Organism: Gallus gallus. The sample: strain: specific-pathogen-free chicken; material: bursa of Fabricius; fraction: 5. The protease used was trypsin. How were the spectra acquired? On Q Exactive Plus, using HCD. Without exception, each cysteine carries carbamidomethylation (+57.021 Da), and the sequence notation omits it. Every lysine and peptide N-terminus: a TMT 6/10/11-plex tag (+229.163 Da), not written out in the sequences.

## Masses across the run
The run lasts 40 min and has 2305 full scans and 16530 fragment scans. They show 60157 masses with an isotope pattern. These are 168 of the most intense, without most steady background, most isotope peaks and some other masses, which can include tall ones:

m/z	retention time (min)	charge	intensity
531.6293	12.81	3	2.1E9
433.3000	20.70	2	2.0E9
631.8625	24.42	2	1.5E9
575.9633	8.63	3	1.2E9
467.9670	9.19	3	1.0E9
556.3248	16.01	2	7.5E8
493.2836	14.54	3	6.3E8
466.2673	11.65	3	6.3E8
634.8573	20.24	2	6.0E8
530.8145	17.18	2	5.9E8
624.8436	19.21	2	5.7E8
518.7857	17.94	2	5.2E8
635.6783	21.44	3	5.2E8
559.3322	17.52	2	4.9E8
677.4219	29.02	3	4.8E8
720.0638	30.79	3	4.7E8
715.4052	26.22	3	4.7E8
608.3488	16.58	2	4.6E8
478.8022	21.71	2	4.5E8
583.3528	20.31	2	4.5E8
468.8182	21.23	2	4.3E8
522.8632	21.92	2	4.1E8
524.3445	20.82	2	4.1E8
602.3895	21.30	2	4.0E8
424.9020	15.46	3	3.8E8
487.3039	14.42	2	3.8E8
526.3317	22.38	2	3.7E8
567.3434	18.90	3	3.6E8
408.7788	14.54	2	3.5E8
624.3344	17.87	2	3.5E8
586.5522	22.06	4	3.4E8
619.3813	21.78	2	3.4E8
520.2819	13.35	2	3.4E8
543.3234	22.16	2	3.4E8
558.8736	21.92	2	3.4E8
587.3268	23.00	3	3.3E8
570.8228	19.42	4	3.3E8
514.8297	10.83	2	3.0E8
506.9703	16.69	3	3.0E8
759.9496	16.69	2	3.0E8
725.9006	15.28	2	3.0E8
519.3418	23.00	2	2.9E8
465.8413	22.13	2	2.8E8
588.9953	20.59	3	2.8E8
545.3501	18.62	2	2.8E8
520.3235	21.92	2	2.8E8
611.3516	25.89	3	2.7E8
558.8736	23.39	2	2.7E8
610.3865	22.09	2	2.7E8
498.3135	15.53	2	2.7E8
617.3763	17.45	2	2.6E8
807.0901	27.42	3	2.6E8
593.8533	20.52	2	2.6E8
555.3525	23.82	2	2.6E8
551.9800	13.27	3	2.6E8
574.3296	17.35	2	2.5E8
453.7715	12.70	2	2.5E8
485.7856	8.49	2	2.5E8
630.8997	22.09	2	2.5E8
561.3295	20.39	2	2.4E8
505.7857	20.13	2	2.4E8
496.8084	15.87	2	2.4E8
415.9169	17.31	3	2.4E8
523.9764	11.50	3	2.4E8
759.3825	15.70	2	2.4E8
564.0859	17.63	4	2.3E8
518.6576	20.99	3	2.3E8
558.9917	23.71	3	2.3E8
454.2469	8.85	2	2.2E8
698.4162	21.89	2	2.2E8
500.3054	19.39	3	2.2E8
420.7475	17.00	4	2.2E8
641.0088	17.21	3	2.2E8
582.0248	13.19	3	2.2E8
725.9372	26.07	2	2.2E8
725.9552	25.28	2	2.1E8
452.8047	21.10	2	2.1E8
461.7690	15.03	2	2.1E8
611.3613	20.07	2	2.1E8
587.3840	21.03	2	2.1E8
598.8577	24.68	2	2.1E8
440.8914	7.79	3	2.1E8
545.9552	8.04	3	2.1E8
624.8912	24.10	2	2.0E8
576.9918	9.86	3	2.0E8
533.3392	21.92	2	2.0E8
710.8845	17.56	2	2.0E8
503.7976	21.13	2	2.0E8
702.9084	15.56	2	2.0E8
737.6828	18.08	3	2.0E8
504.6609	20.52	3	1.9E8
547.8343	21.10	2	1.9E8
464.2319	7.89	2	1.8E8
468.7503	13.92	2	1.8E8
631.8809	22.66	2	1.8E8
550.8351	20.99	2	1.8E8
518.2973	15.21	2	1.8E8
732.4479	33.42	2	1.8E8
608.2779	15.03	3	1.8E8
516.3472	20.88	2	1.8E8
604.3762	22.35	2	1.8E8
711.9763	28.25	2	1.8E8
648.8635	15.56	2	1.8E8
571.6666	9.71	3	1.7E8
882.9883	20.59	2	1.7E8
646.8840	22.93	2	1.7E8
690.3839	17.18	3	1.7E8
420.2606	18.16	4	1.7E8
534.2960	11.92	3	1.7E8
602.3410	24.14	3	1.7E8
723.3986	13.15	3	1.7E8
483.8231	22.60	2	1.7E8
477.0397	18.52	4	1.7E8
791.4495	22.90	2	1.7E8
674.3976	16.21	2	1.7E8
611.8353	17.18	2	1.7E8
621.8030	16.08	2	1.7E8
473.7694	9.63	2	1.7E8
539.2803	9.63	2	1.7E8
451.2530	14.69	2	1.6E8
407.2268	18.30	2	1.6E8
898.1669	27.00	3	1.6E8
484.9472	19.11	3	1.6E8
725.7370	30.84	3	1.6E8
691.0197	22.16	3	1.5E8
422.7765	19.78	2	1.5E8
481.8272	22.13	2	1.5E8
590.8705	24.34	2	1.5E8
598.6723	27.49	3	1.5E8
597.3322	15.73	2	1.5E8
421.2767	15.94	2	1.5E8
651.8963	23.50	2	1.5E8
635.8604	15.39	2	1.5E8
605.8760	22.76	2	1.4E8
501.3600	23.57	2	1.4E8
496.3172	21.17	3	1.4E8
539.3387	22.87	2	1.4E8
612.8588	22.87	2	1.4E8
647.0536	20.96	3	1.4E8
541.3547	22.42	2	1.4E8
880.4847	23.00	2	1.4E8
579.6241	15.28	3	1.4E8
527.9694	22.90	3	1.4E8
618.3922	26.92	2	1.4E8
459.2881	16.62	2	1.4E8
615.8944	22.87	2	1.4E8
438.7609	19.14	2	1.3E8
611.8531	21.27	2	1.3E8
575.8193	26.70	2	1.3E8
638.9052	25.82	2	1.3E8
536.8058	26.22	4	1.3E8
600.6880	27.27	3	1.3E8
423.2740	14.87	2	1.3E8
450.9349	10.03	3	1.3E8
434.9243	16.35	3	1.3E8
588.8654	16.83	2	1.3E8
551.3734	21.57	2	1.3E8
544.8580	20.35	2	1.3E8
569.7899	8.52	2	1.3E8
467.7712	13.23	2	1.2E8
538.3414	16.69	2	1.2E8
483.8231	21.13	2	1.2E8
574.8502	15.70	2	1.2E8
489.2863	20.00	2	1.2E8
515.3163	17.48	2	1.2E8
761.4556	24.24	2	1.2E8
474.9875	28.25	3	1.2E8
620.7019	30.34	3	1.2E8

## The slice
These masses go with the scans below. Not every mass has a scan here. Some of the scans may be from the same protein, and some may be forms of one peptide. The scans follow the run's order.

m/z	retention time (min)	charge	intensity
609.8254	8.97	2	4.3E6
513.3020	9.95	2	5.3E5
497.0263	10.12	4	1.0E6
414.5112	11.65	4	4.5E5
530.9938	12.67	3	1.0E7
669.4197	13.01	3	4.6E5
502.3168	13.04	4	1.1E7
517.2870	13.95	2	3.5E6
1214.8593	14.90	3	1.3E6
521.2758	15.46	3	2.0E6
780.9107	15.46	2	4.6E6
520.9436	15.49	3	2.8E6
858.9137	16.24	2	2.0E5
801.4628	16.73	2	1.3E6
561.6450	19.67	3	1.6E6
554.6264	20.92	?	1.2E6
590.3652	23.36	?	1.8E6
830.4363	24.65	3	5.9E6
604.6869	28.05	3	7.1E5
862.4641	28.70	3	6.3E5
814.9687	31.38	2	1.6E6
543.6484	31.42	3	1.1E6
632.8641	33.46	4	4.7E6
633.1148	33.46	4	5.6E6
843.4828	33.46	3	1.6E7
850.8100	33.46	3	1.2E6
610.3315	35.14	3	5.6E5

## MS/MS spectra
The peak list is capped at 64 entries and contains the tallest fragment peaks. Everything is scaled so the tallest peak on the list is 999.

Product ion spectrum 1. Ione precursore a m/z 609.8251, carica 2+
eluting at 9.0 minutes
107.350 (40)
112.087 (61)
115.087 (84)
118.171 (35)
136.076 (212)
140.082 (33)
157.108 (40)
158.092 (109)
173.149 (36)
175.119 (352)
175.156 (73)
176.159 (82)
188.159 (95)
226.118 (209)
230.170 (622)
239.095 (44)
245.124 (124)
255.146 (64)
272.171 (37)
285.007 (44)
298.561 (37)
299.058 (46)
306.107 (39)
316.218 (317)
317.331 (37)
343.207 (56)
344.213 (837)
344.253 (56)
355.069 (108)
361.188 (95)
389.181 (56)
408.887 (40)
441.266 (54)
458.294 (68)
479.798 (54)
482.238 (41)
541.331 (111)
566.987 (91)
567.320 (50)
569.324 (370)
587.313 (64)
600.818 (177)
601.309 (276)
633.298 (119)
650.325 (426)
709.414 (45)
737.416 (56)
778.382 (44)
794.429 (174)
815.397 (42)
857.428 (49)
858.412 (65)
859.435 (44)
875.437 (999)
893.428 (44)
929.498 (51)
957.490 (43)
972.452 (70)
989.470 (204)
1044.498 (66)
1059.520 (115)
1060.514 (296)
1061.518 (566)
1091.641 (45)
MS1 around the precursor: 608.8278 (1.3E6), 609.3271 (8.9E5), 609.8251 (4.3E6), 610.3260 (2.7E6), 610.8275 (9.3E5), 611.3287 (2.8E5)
Sequence: NPQPAGYSR (confidence 99%)
Source protein: Multivesicular body subunit 12A (MVB12A, A0A8V0XG90)
Peak assignments: 112.087 imm R-NH3, 136.076 imm Y, 157.108 y1-H2O, 158.092 y1-NH3, 175.119 y1, 226.118 internal PQ, 230.170 whole tag, 245.124 y2-NH3, 316.218 a1, 344.213 b1, 389.181 internal PAGY, 441.266 b2, 482.238 y4, 541.331 a3, 569.324 b3, 600.818 parent-H2O^2, 601.309 parent-NH3^2, 633.298 y6-NH3, 650.325 y6, 709.414 a5, 737.416 b5, 778.382 y7, 794.429 b6, 857.428 y8-H2O, 858.412 y8-NH3, 875.437 y8, 929.498 a7, 957.490 b7

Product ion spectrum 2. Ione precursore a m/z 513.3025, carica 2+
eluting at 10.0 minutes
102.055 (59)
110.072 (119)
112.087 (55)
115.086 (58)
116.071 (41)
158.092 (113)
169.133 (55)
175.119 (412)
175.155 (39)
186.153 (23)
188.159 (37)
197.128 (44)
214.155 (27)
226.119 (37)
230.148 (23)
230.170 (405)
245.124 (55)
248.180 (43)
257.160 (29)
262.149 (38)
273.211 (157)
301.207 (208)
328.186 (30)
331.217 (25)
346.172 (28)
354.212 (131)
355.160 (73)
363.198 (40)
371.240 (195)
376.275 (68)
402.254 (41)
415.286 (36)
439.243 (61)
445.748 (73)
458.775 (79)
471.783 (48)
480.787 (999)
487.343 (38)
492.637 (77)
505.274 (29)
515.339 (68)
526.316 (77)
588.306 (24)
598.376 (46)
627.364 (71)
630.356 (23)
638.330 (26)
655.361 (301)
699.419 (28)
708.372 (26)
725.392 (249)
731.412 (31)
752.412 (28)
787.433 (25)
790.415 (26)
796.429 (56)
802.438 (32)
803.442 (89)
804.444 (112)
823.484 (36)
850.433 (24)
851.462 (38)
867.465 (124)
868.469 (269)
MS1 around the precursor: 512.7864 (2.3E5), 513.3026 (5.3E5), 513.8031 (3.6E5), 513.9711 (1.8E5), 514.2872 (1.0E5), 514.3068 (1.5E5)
Sequence: APQEPVR (confidence 65%)
Source protein: VPS37C subunit of ESCRT-I (VPS37C, A0A8V0ZBP2), if the peptide is right
Peak assignments: 102.055 imm E, 112.087 imm R-NH3, 158.092 y1-NH3, 175.119 y1, 230.170 whole tag, 257.160 y2-NH3, 273.211 a1, 301.207 b1, 354.212 y3-NH3, 355.160 internal PQE, 363.198 y6^2, 371.240 y3, 526.316 b3, 627.364 a4, 638.330 b4-NH3, 655.361 b4, 708.372 y6-NH3, 725.392 y6, 752.412 b5

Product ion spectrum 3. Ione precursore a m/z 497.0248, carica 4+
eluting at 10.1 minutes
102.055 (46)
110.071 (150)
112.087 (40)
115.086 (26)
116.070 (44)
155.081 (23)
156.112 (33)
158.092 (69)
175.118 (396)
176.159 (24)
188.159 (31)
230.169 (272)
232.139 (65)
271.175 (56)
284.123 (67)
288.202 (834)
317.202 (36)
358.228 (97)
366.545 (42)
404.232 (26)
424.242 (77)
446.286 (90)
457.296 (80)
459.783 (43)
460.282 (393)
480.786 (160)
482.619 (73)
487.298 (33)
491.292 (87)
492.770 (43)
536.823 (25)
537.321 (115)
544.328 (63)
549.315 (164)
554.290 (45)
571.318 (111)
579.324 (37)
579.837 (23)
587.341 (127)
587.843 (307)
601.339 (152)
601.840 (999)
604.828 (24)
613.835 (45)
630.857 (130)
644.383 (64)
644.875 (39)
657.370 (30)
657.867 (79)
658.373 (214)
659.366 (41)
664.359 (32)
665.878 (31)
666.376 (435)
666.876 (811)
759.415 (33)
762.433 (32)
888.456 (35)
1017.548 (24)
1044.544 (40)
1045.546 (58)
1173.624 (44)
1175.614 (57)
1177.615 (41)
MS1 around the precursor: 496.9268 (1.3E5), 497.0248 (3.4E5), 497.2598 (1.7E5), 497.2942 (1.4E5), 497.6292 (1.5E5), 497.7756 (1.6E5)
Sequence: QVSNTEHLKEEGR (confidence 99%)
Source protein: PHD and ring finger domains 1 (PHRF1, A0A8V0ZSW0)
Peak assignments: 102.055 imm E, 110.071 imm H, 112.087 imm R-NH3, 158.092 y1-NH3, 175.118 y1, 230.169 whole tag, 232.139 y2, 358.228 b1, 366.545 y7^3, 424.242 y5^2, 457.296 b2, 480.786 y6^2, 492.770 parent-NH3^4, 544.328 b3, 549.315 y7^2, 604.828 y8-H2O^2, 613.835 y8^2, 658.373 b4, 664.359 y9^2, 759.415 b5, 888.456 b6

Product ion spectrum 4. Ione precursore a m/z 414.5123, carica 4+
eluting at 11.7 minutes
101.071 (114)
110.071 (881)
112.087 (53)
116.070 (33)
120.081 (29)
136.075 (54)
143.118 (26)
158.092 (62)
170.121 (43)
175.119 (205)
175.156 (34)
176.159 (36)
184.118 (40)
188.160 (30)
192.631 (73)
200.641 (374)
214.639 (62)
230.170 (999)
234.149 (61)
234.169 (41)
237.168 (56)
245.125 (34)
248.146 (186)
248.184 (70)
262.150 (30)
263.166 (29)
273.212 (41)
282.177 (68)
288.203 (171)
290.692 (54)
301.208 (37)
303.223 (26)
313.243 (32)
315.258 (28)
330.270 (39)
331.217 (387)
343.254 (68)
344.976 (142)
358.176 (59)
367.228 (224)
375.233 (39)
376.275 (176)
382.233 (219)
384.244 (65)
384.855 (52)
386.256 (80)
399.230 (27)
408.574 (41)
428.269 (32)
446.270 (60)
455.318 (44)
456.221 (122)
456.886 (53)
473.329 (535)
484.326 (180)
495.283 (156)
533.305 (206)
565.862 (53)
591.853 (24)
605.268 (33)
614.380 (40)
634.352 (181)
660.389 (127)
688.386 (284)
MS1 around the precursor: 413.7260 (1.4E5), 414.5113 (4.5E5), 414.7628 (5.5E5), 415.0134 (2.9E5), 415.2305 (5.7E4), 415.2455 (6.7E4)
Sequence: TPPYHKPK (confidence 99%)
Source protein: Nuclear factor NF-kappa-B p100 subunit (NFKB2, P98150)
Peak assignments: 110.071 imm H, 136.075 imm Y, 230.170 whole tag, 237.168 y2^2, 303.223 a1, 331.217 b1, 358.176 internal PPY, 376.275 y1, 428.269 b2, 455.318 y2-H2O, 473.329 y2, 484.326 y4^2, 565.862 y5^2, 591.853 b6^2, 614.380 y6^2, 660.389 a4, 688.386 b4

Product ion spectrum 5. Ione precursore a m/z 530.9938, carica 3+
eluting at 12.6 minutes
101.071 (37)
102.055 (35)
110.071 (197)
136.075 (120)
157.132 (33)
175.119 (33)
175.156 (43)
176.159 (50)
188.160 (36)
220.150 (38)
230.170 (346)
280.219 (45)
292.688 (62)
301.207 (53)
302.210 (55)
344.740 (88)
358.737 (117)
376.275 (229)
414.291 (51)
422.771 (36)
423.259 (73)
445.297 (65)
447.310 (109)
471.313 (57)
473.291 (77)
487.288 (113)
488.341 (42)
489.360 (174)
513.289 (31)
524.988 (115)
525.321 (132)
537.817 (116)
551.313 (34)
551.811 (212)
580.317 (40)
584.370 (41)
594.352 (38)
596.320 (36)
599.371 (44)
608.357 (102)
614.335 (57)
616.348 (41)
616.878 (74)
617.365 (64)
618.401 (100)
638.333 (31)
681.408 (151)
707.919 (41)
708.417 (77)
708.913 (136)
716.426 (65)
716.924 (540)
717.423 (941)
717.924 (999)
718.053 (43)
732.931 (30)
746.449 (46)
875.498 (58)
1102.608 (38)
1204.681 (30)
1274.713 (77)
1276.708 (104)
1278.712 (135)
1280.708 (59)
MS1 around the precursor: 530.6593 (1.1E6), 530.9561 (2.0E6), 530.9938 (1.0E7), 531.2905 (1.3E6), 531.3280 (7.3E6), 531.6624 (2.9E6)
Sequence: EKEQELK (confidence 95%) or KEQEELK (confidence 5%)
Source protein: Multivesicular body subunit 12A (MVB12A, A0A8V0XG90)
Peak assignments under the best match: 101.071 imm Q, 102.055 imm E, 230.170 whole tag, 358.737 b2^2, 376.275 y1, 423.259 b3^2, 487.288 b4^2, 489.360 y2, 524.988 parent-H2O^3, 525.321 parent-NH3^3, 551.811 b5^2, 608.357 b6^2, 616.878 y6^2, 618.401 y3, 746.449 y4, 875.498 y5, 1102.608 b5

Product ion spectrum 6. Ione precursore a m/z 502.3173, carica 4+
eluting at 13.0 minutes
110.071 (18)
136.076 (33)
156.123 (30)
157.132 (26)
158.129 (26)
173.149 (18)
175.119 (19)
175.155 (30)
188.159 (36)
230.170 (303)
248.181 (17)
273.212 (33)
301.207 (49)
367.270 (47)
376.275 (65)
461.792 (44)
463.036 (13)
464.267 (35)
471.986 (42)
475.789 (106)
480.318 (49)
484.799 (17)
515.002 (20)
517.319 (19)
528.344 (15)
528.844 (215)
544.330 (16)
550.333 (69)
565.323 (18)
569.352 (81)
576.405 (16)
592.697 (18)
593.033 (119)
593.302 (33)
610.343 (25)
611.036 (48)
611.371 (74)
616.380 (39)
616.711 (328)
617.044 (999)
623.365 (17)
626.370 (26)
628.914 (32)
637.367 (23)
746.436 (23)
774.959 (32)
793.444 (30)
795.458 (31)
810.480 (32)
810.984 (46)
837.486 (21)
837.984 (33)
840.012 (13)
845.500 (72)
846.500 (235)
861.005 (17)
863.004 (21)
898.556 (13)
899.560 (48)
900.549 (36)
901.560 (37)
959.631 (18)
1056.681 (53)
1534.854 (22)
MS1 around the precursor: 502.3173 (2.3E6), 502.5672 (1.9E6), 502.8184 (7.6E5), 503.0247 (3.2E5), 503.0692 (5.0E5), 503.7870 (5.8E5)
Sequence: AYEKPPEKK (confidence 99%)
Source protein: Interleukin enhancer binding factor 2 (ILF2, A0A8V1A7Y0)
Peak assignments: 136.076 imm Y, 230.170 whole tag, 273.212 a1, 301.207 b1, 367.270 y2^2, 376.275 y1, 464.267 b2, 471.986 y6^3, 475.789 b4^2, 480.318 y4^2, 515.002 y7^3, 528.844 y5^2, 544.330 b8^3, 565.323 a3, 569.352 y8^3, 637.367 b7^2, 959.631 y4, 1056.681 y5

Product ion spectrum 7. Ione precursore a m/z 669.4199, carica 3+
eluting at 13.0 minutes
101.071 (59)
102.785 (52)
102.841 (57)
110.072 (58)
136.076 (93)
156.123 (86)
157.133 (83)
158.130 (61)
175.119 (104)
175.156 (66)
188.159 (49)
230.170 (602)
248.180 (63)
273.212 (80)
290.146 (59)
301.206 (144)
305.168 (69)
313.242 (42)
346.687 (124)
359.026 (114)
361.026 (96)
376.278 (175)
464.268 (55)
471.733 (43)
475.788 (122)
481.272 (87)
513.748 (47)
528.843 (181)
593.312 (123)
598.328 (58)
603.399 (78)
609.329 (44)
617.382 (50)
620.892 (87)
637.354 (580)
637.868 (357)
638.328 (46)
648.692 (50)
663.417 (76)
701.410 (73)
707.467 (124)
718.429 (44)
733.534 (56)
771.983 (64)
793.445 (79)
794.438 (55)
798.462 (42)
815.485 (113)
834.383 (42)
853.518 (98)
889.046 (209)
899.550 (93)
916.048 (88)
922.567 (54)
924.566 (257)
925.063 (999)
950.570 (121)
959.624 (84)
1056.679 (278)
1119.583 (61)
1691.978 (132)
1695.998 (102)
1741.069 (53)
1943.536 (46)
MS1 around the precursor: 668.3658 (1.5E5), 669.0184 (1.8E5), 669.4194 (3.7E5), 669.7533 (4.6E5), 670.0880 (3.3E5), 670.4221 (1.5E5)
The same neutral mass as scan 6, at another charge and at about the same time. Shared peaks include that scan's b1, b2, b4^2, b7^2, y1, y4, y5 and y5^2.
Sequence: AYEKPPEKK (confidence 99%)
Source protein: Interleukin enhancer binding factor 2 (ILF2, A0A8V1A7Y0)
Peak assignments: 136.076 imm Y, 230.170 whole tag, 273.212 a1, 301.206 b1, 376.278 y1, 464.268 b2, 475.788 b4^2, 528.843 y5^2, 593.312 b3, 637.354 b7^2, 663.417 parent-H2O^3, 707.467 y6^2, 733.534 y2, 771.983 y7^2, 853.518 y8^2, 922.567 a4, 950.570 b4, 959.624 y4, 1056.679 y5

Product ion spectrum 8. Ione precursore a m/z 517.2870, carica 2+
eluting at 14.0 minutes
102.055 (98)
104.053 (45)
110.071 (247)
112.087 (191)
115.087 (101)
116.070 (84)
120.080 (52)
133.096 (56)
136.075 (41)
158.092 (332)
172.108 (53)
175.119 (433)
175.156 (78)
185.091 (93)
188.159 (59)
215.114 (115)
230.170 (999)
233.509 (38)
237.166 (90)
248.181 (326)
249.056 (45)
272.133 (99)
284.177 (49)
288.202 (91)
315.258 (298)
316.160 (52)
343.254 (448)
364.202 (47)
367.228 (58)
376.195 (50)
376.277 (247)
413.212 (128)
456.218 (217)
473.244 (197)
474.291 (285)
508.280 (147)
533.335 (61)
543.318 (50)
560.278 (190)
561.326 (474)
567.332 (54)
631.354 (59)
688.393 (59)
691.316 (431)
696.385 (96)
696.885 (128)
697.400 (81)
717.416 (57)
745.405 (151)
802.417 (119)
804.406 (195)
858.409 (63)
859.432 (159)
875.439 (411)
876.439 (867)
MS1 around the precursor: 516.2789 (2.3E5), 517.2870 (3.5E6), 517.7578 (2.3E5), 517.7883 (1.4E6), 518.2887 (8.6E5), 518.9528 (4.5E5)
Sequence: LMSPSGGR (confidence 99%)
Source protein: SEC24 homolog A, COPII coat complex component (SEC24A, E1BSA7)
Peak assignments: 104.053 imm M, 112.087 imm R-NH3, 158.092 y1-NH3, 175.119 y1, 185.091 internal SP, 215.114 y2-NH3, 230.170 whole tag, 272.133 y3-NH3, 315.258 a1, 343.254 b1, 376.195 y4, 456.218 y5-NH3, 473.244 y5, 474.291 b2, 508.280 parent-H2O^2, 533.335 a3, 543.318 b3-H2O, 560.278 y6, 561.326 b3, 691.316 y7, 717.416 a5, 745.405 b5

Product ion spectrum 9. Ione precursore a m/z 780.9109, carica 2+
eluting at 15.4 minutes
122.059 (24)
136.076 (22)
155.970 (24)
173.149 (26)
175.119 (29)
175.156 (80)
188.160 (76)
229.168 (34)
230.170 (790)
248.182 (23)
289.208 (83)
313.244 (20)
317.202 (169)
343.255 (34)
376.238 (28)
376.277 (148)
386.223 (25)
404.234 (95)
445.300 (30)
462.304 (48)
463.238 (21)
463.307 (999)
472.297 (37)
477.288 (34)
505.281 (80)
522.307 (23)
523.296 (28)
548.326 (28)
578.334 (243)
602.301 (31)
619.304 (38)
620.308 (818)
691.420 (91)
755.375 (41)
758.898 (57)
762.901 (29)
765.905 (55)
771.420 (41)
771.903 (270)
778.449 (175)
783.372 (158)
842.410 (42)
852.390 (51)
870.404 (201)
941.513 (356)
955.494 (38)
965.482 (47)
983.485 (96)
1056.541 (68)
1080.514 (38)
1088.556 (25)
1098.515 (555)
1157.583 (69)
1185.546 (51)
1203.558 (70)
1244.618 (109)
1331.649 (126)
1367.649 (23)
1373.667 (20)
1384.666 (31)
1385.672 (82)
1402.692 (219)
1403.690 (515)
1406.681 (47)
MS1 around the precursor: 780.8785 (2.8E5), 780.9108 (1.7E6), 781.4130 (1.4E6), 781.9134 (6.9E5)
Sequence: SSTDYSIDSK (confidence 99%)
Source protein: TLE family member 3, transcriptional corepressor (TLE3, A0A8V0ZBE2)
Peak assignments: 136.076 imm Y, 230.170 whole tag, 289.208 a1, 317.202 b1, 376.238 a2, 376.277 y1, 386.223 b2-H2O, 404.234 b2, 445.300 y2-H2O, 463.307 y2, 477.288 a3, 505.281 b3, 578.334 y3, 602.301 b4-H2O, 620.308 b4, 691.420 y4, 755.375 a5, 771.903 parent-H2O^2, 778.449 y5, 783.372 b5, 842.410 a6, 852.390 b6-H2O, 870.404 b6, 941.513 y6, 955.494 a7, 965.482 b7-H2O, 983.485 b7, 1056.541 y7, 1098.515 b8, 1157.583 y8, 1185.546 b9, 1244.618 y9

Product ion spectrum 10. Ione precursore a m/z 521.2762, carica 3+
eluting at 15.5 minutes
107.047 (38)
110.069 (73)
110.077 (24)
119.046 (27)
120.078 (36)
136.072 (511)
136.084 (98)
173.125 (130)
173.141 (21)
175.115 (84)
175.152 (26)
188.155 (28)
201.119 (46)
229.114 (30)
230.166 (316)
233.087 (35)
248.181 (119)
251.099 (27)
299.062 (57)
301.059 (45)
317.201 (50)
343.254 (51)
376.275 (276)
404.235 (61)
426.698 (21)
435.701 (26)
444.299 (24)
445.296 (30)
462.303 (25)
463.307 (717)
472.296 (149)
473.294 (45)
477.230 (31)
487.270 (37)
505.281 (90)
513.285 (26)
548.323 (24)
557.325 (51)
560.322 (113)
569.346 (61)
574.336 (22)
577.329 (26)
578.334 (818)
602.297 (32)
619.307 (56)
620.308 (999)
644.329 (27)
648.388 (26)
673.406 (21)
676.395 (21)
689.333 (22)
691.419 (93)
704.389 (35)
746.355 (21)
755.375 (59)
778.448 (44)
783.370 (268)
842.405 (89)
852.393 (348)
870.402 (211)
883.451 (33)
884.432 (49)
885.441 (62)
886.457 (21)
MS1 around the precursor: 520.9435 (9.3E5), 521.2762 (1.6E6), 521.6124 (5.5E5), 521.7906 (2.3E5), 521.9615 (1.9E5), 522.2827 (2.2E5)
Sequence: SSTDYSIDSK picked at isotope +1 (confidence 99%)
Source protein: TLE family member 3, transcriptional corepressor (TLE3, A0A8V0ZBE2)
Peak assignments: 317.201 b1, 376.275 y1, 404.235 b2, 445.296 y2-H2O, 463.307 y2, 487.270 b3-H2O, 505.281 b3, 560.322 y3-H2O, 578.334 y3, 602.297 b4-H2O, 620.308 b4, 673.406 y4-H2O, 691.419 y4, 755.375 a5, 778.448 y5, 783.370 b5, 842.405 a6, 852.393 b6-H2O, 870.402 b6

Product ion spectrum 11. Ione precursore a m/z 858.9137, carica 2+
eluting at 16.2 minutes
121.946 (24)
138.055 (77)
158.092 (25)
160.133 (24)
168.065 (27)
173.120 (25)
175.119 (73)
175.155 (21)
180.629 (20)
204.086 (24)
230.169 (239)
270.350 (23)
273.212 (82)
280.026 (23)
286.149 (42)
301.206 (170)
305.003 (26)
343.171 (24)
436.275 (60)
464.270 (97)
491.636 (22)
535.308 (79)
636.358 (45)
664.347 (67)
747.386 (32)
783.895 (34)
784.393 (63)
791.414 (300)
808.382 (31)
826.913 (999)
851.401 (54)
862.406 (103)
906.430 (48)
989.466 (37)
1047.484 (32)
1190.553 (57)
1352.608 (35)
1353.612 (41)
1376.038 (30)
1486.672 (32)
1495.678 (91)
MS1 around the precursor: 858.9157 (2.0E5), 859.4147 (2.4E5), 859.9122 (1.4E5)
Sequence: AYAEM(ox)DGQVFQGR (confidence 99%)
Source protein: Probable RNA-binding protein 19 (RBM19, A0A8V0X7Q9)
Peak assignments: 158.092 y1-NH3, 175.119 y1, 230.169 whole tag, 273.212 a1, 301.206 b1, 343.171 y3-NH3, 436.275 a2, 464.270 b2, 535.308 b3, 636.358 a4, 664.347 b4, 747.386 b5-CH4SO, 791.414 y7, 826.913 parent-CH4SO^2, 862.406 b6-CH4SO, 906.430 y8

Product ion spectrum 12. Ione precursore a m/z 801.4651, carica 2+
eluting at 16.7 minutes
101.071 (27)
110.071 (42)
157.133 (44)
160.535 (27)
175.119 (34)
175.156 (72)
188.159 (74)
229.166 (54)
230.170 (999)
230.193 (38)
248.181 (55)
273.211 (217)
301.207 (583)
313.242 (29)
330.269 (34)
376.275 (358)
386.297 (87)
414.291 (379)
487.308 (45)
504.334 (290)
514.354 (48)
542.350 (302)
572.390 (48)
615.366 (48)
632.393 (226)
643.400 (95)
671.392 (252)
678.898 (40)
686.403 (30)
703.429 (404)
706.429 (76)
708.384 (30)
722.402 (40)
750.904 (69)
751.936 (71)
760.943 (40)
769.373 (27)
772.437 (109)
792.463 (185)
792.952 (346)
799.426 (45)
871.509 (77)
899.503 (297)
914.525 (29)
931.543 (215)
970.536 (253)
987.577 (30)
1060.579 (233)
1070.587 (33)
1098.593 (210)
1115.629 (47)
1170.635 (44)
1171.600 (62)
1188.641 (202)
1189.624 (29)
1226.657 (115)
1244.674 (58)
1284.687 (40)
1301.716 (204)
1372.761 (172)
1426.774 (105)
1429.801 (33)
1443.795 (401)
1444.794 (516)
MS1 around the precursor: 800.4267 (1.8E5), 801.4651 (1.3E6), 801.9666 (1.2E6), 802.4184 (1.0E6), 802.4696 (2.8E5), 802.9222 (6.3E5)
Sequence: ALQEEVAQQK (confidence 99%)
Source protein: Bone marrow stromal antigen 2 (BST2, A0A8V1AF40)
Peak assignments: 101.071 imm Q, 230.170 whole tag, 273.211 a1, 301.207 b1, 376.275 y1, 386.297 a2, 414.291 b2, 487.308 y2-NH3, 504.334 y2, 514.354 a3, 542.350 b3, 615.366 y3-NH3, 632.393 y3, 643.400 a4, 671.392 b4, 686.403 y4-NH3, 703.429 y4, 792.463 parent-H2O^2, 792.952 parent-NH3^2, 871.509 a6, 899.503 b6, 931.543 y6, 970.536 b7, 1060.579 y7, 1098.593 b8, 1170.635 y8-H2O, 1188.641 y8, 1226.657 b9, 1284.687 y9-NH3, 1301.716 y9

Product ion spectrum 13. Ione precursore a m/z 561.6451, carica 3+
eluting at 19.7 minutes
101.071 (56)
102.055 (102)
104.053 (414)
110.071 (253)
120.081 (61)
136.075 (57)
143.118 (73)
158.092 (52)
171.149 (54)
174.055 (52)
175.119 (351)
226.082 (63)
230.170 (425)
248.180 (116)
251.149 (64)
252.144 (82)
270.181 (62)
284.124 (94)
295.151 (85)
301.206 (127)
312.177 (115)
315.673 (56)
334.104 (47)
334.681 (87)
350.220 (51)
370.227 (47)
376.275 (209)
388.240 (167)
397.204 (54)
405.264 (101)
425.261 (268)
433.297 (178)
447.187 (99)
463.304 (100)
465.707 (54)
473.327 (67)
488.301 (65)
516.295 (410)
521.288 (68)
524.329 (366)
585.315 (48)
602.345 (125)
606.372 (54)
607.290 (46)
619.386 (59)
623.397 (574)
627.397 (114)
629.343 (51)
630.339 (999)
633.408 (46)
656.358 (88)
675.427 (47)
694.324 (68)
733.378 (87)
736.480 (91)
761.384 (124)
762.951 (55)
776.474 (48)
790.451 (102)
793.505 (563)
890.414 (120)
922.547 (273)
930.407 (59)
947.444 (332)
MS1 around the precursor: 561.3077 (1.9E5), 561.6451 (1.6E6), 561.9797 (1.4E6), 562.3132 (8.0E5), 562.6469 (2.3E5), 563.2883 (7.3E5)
Sequence: ASQNMEGIVVLHR (confidence 99%)
Source protein: Large ribosomal subunit protein mL39 (MRPL39, A0A8V0Y7X0)
Peak assignments: 101.071 imm Q, 102.055 imm E, 104.053 imm M, 110.071 imm H, 158.092 y1-NH3, 175.119 y1, 230.170 whole tag, 251.149 internal LH, 270.181 internal GIV, 295.151 y2-NH3, 301.206 b1, 312.177 y2, 350.220 internal VLH, 370.227 b2-H2O, 388.240 b2, 425.261 y3, 488.301 a3, 516.295 b3, 524.329 y4, 602.345 a4, 606.372 y5-NH3, 623.397 y5, 630.339 b4, 736.480 y6, 761.384 b5, 776.474 y7-NH3, 793.505 y7, 890.414 b6, 922.547 y8, 947.444 b7

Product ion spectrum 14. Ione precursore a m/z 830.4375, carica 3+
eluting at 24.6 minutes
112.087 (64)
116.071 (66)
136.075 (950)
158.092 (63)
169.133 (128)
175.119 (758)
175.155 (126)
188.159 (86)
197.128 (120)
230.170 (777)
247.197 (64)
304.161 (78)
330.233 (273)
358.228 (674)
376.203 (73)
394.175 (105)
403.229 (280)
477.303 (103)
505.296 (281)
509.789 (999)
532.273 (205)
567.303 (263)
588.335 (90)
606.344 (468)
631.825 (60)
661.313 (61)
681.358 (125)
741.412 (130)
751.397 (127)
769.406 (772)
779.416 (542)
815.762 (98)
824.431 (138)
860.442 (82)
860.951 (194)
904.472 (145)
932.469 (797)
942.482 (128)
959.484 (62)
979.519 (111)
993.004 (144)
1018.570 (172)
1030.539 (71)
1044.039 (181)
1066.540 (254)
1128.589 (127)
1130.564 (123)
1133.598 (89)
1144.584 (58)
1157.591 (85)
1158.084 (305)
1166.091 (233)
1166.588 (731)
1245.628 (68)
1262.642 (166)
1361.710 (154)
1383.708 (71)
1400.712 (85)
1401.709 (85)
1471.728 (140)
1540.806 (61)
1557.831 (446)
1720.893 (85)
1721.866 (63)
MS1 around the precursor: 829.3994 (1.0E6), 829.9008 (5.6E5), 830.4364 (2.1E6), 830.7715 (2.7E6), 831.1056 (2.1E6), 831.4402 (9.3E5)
Sequence: QFTYYPVVEDKEEVER (confidence 99%)
Source protein: Nuclear factor NF-kappa-B p100 subunit (NFKB2, P98150)
Peak assignments: 112.087 imm R-NH3, 136.075 imm Y, 158.092 y1-NH3, 169.133 internal PV-CO, 175.119 y1, 197.128 internal PV, 230.170 whole tag, 304.161 y2, 330.233 a1, 358.228 b1, 403.229 y3, 477.303 a2, 505.296 b2, 509.789 y6^2, 532.273 y4, 567.303 y7^2, 588.335 b3-H2O, 606.344 b3, 631.825 y8^2, 661.313 y5, 681.358 y9^2, 741.412 a4, 751.397 b4-H2O, 769.406 b4, 779.416 y11^2, 824.431 parent-H2O^3, 860.951 y12^2, 904.472 a5, 932.469 b5, 942.482 y13^2, 979.519 b12^2, 993.004 y14^2, 1018.570 y6, 1044.039 b13^2, 1066.540 y15^2, 1128.589 b7, 1133.598 y7, 1158.084 b15^2, 1262.642 y8, 1361.710 y9, 1471.728 b10, 1540.806 y11-NH3, 1557.831 y11, 1720.893 y12

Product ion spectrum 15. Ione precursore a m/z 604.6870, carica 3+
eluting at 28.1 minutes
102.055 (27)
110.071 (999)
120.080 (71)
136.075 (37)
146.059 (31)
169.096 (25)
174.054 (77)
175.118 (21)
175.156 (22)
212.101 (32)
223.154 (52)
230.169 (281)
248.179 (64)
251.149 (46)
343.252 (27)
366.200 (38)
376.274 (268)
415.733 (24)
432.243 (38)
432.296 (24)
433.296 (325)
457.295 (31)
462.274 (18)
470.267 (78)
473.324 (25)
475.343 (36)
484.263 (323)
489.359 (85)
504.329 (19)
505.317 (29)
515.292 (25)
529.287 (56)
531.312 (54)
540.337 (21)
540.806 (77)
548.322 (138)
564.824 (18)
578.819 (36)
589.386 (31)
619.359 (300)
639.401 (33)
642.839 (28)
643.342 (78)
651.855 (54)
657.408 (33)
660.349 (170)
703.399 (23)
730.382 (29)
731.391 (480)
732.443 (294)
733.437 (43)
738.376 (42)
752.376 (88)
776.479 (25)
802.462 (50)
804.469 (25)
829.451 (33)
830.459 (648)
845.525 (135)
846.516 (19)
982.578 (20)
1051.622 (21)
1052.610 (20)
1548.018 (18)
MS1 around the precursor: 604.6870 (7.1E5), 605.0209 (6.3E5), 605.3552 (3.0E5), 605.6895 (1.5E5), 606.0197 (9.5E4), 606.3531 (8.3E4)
Sequence: AMVEAVHLIADGK (confidence 99%)
Source protein: 10-formyltetrahydrofolate dehydrogenase (ALDH1L2, A0A8V0YC05)
Peak assignments: 102.055 imm E, 110.071 imm H, 223.154 internal HL-CO, 230.169 whole tag, 251.149 internal HL, 376.274 y1, 432.243 b2, 433.296 y2, 484.263 b7^2, 531.312 b3, 540.806 b8^2, 548.322 y3, 619.359 y4, 660.349 b4, 703.399 a5, 731.391 b5, 732.443 y5, 802.462 a6, 830.459 b6, 845.525 y6, 982.578 y7

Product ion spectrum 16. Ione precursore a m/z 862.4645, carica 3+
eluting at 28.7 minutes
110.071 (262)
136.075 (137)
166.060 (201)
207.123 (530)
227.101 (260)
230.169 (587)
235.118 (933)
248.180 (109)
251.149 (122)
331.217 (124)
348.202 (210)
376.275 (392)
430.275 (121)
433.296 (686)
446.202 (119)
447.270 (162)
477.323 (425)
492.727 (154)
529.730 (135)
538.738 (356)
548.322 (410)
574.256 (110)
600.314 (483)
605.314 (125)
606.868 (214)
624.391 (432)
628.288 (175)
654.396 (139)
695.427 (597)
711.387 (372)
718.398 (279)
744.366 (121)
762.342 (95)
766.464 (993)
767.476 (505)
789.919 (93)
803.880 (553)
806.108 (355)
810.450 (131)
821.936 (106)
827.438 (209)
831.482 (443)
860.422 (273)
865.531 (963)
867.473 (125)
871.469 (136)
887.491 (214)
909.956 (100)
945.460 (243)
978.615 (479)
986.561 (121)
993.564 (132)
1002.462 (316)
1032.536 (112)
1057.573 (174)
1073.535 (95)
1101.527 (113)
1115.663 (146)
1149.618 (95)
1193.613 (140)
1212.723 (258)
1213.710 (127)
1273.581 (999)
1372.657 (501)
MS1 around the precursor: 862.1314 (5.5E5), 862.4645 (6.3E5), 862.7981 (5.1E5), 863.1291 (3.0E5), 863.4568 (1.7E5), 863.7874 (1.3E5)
Sequence: unidentified

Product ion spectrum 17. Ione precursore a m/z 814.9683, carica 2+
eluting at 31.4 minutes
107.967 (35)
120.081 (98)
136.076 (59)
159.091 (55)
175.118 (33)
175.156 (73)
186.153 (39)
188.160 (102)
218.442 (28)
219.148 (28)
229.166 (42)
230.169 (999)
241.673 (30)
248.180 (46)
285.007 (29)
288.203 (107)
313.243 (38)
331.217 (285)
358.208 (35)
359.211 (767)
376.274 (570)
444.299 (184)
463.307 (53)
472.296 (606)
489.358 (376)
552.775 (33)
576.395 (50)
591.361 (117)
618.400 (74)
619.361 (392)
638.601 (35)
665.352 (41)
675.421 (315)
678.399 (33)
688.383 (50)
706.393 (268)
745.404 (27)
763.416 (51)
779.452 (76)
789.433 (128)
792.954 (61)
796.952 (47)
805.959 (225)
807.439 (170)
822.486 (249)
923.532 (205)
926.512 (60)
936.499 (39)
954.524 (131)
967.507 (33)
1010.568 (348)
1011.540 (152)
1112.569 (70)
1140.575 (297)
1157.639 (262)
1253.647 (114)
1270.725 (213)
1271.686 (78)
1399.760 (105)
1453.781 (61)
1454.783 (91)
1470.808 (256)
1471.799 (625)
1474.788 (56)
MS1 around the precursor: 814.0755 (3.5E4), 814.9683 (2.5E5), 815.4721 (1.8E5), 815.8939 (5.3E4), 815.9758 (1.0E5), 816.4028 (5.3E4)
Sequence: ELFSTFGELK (confidence 99%)
Source protein: Probable RNA-binding protein 19 (RBM19, A0A8V0X7Q9)
Peak assignments: 120.081 imm F, 230.169 whole tag, 331.217 a1, 359.211 b1, 376.274 y1, 444.299 a2, 472.296 b2, 489.358 y2, 591.361 a3, 618.400 y3, 619.361 b3, 675.421 y4, 678.399 a4, 688.383 b4-H2O, 706.393 b4, 779.452 a5, 789.433 b5-H2O, 805.959 parent-H2O^2, 807.439 b5, 822.486 y5, 923.532 y6, 926.512 a6, 936.499 b6-H2O, 954.524 b6, 1010.568 y7, 1011.540 b7, 1140.575 b8, 1157.639 y8, 1253.647 b9, 1270.725 y9

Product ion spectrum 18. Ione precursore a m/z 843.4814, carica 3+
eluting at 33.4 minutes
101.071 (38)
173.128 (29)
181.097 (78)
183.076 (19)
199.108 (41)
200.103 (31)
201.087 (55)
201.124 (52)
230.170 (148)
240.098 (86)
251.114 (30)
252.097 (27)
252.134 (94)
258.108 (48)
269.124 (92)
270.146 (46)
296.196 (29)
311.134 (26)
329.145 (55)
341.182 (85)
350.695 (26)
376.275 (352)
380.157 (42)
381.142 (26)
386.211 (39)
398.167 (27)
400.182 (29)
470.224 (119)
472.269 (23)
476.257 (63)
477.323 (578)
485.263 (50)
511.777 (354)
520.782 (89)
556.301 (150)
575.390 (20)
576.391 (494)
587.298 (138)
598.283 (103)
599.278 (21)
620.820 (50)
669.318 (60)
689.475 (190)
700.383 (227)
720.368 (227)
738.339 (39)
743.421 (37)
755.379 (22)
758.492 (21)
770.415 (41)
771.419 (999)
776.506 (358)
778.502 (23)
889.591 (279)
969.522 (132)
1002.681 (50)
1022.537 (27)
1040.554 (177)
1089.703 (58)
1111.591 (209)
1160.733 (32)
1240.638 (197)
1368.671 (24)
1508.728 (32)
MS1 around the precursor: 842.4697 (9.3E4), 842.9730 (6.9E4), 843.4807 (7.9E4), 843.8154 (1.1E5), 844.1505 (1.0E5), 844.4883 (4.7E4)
Sequence: NQDLAPTAAEQASILSLVTK (confidence 99%)
Source protein: Interleukin enhancer binding factor 2 (ILF2, A0A8V1A7Y0)
Peak assignments: 101.071 imm Q, 173.128 internal SI-CO, 181.097 internal PT-H2O, 183.076 internal AE-H2O, 199.108 internal PT, 200.103 internal QA, 201.087 internal AE, 201.124 internal SI, 230.170 whole tag, 240.098 internal EQ-H2O, 252.134 internal APT-H2O, 258.108 internal EQ, 270.146 internal APT, 311.134 internal AEQ-H2O, 329.145 internal AEQ, 341.182 internal APTA, 376.275 y1, 400.182 internal AAEQ, 470.224 internal PTAAE, 472.269 b2, 477.323 y2, 576.391 y3, 587.298 b3, 598.283 internal PTAAEQ, 689.475 y4, 700.383 b4, 743.421 a5, 758.492 y5-H2O, 771.419 b5, 776.506 y5, 889.591 y6, 969.522 b7, 1002.681 y7, 1022.537 b8-H2O, 1040.554 b8, 1089.703 y8, 1111.591 b9, 1240.638 b10

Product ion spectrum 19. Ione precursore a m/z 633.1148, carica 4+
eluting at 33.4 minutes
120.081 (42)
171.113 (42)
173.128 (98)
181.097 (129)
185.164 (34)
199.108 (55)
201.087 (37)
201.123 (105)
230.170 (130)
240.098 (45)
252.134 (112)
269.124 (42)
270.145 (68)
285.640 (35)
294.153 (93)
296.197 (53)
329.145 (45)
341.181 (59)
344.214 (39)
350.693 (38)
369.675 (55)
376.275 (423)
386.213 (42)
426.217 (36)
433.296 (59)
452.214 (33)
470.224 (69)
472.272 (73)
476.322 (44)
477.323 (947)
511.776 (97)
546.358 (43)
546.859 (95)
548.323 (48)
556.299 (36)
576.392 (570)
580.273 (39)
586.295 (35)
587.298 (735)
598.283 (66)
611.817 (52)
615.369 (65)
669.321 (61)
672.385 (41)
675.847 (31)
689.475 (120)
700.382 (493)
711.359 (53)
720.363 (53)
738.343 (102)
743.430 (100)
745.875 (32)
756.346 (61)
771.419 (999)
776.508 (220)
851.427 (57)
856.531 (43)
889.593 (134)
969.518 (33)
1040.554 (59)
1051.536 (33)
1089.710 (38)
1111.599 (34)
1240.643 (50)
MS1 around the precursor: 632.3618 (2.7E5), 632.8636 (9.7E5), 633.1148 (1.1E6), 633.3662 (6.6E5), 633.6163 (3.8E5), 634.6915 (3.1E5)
Sequence: NQDLAPTAAEQASILSLVTK picked at isotope +1 (confidence 99%)
Source protein: Interleukin enhancer binding factor 2 (ILF2, A0A8V1A7Y0)
Peak assignments: 171.113 internal PT-CO, 173.128 internal SI-CO, 181.097 internal PT-H2O, 199.108 internal PT, 201.087 internal AE, 201.123 internal SI, 230.170 whole tag, 252.134 internal APT-H2O, 270.145 internal APT, 329.145 internal AEQ, 341.181 internal APTA, 344.214 b1, 376.275 y1, 470.224 internal PTAAE, 472.272 b2, 477.323 y2, 576.392 y3, 587.298 b3, 598.283 internal PTAAEQ, 672.385 a4, 689.475 y4, 700.382 b4, 771.419 b5, 776.508 y5, 889.593 y6, 969.518 b7, 1040.554 b8, 1089.710 y8, 1111.599 b9, 1240.643 b10

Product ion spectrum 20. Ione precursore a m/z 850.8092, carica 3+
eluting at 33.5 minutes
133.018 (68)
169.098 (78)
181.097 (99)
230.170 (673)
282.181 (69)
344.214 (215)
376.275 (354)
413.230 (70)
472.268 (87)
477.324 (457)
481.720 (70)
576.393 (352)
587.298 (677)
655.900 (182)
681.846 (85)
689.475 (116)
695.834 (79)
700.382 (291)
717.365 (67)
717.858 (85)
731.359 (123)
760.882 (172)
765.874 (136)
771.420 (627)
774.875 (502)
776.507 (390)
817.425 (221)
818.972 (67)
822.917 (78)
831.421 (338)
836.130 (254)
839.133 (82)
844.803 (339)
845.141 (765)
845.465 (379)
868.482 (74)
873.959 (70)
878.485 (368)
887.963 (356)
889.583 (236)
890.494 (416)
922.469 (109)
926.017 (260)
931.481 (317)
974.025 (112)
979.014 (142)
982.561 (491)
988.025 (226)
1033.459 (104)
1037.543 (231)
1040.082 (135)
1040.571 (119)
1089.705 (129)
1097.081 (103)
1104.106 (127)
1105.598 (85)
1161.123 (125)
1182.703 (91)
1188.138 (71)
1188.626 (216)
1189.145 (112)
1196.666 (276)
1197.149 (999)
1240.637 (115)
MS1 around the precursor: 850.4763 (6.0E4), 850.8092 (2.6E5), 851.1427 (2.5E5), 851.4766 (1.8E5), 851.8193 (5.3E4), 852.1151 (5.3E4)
Sequence: unidentified

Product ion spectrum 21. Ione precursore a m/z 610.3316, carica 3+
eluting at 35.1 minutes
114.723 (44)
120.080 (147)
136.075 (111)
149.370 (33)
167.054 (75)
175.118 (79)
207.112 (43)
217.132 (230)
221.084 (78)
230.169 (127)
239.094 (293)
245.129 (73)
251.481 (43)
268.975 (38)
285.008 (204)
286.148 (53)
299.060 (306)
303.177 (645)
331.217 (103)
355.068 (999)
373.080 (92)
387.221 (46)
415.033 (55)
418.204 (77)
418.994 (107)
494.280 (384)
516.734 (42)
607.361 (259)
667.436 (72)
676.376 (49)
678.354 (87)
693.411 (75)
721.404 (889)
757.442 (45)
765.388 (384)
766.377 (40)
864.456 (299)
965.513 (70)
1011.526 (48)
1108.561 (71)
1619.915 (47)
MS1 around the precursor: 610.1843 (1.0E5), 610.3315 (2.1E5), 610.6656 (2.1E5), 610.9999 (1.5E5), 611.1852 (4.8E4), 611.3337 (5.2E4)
Sequence: TYINPFVSFLDQR (confidence 60%) or TYINPFVSFIDQR (confidence 40%)
Source protein: SEC24 homolog A, COPII coat complex component (SEC24A, E1BSA7)
Peak assignments under the best match: 120.080 imm F, 136.075 imm Y, 175.118 y1, 217.132 internal PF-CO, 230.169 whole tag, 245.129 internal PF, 286.148 y2-NH3, 303.177 y2, 331.217 b1, 418.204 y3, 494.280 b2, 607.361 b3, 678.354 y5, 693.411 a4, 721.404 b4, 765.388 y6, 864.456 y7, 1011.526 y8

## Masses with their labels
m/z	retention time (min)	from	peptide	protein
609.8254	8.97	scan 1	NPQPAGYSR	MVB12A
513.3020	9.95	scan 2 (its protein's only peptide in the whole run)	APQEPVR (uncertain)	VPS37C, if the peptide is right (rests on one peptide)
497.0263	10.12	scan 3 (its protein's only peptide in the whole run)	QVSNTEHLKEEGR	PHRF1 (rests on one peptide)
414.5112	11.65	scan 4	TPPYHKPK	NFKB2
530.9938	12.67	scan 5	EKEQELK	MVB12A
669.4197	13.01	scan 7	AYEKPPEKK	ILF2
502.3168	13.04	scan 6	AYEKPPEKK	ILF2
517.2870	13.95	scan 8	LMSPSGGR	SEC24A
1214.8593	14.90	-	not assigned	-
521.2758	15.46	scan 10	SSTDYSIDSK picked at isotope +1	TLE3
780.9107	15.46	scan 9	SSTDYSIDSK	TLE3
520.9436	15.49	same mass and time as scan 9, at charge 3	SSTDYSIDSK	TLE3
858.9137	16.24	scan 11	AYAEM(ox)DGQVFQGR	RBM19
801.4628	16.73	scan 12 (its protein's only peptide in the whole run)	ALQEEVAQQK	BST2 (rests on one peptide)
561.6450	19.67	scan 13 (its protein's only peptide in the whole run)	ASQNMEGIVVLHR	MRPL39 (rests on one peptide)
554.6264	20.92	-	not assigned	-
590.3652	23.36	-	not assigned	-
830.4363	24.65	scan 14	QFTYYPVVEDKEEVER	NFKB2
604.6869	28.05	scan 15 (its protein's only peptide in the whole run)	AMVEAVHLIADGK	ALDH1L2 (rests on one peptide)
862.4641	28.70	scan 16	not assigned	-
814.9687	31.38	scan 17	ELFSTFGELK	RBM19
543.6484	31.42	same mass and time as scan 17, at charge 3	ELFSTFGELK	RBM19
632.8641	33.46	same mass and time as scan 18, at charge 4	NQDLAPTAAEQASILSLVTK	ILF2
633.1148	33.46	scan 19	NQDLAPTAAEQASILSLVTK picked at isotope +1	ILF2
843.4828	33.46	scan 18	NQDLAPTAAEQASILSLVTK	ILF2
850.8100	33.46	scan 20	not assigned	-
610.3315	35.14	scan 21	TYINPFVSFLDQR (I or L uncertain)	SEC24A

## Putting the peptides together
- Scans 1 and 5: 2 peptides of Multivesicular body subunit 12A (MVB12A, A0A8V0XG90). These scans cover residues 75-83 and 245-251 of its 280 residues.
- Scans 4 and 14: 2 peptides of Nuclear factor NF-kappa-B p100 subunit (NFKB2, P98150). These scans cover residues 290-297 and 321-336 of its 906 residues.
- Scans 6, 7, 18 and 19: 2 peptides of Interleukin enhancer binding factor 2 (ILF2, A0A8V1A7Y0). These scans cover residues 158-177 and 454-462 of its 487 residues.
- Scans 8 and 21: 2 peptides of SEC24 homolog A, COPII coat complex component (SEC24A, E1BSA7). These scans cover residues 443-455 and 633-640 of its 1100 residues.
- Scans 11 and 17: 2 peptides of Probable RNA-binding protein 19 (RBM19, A0A8V0X7Q9). These scans cover residues 471-483 and 848-857 of its 956 residues.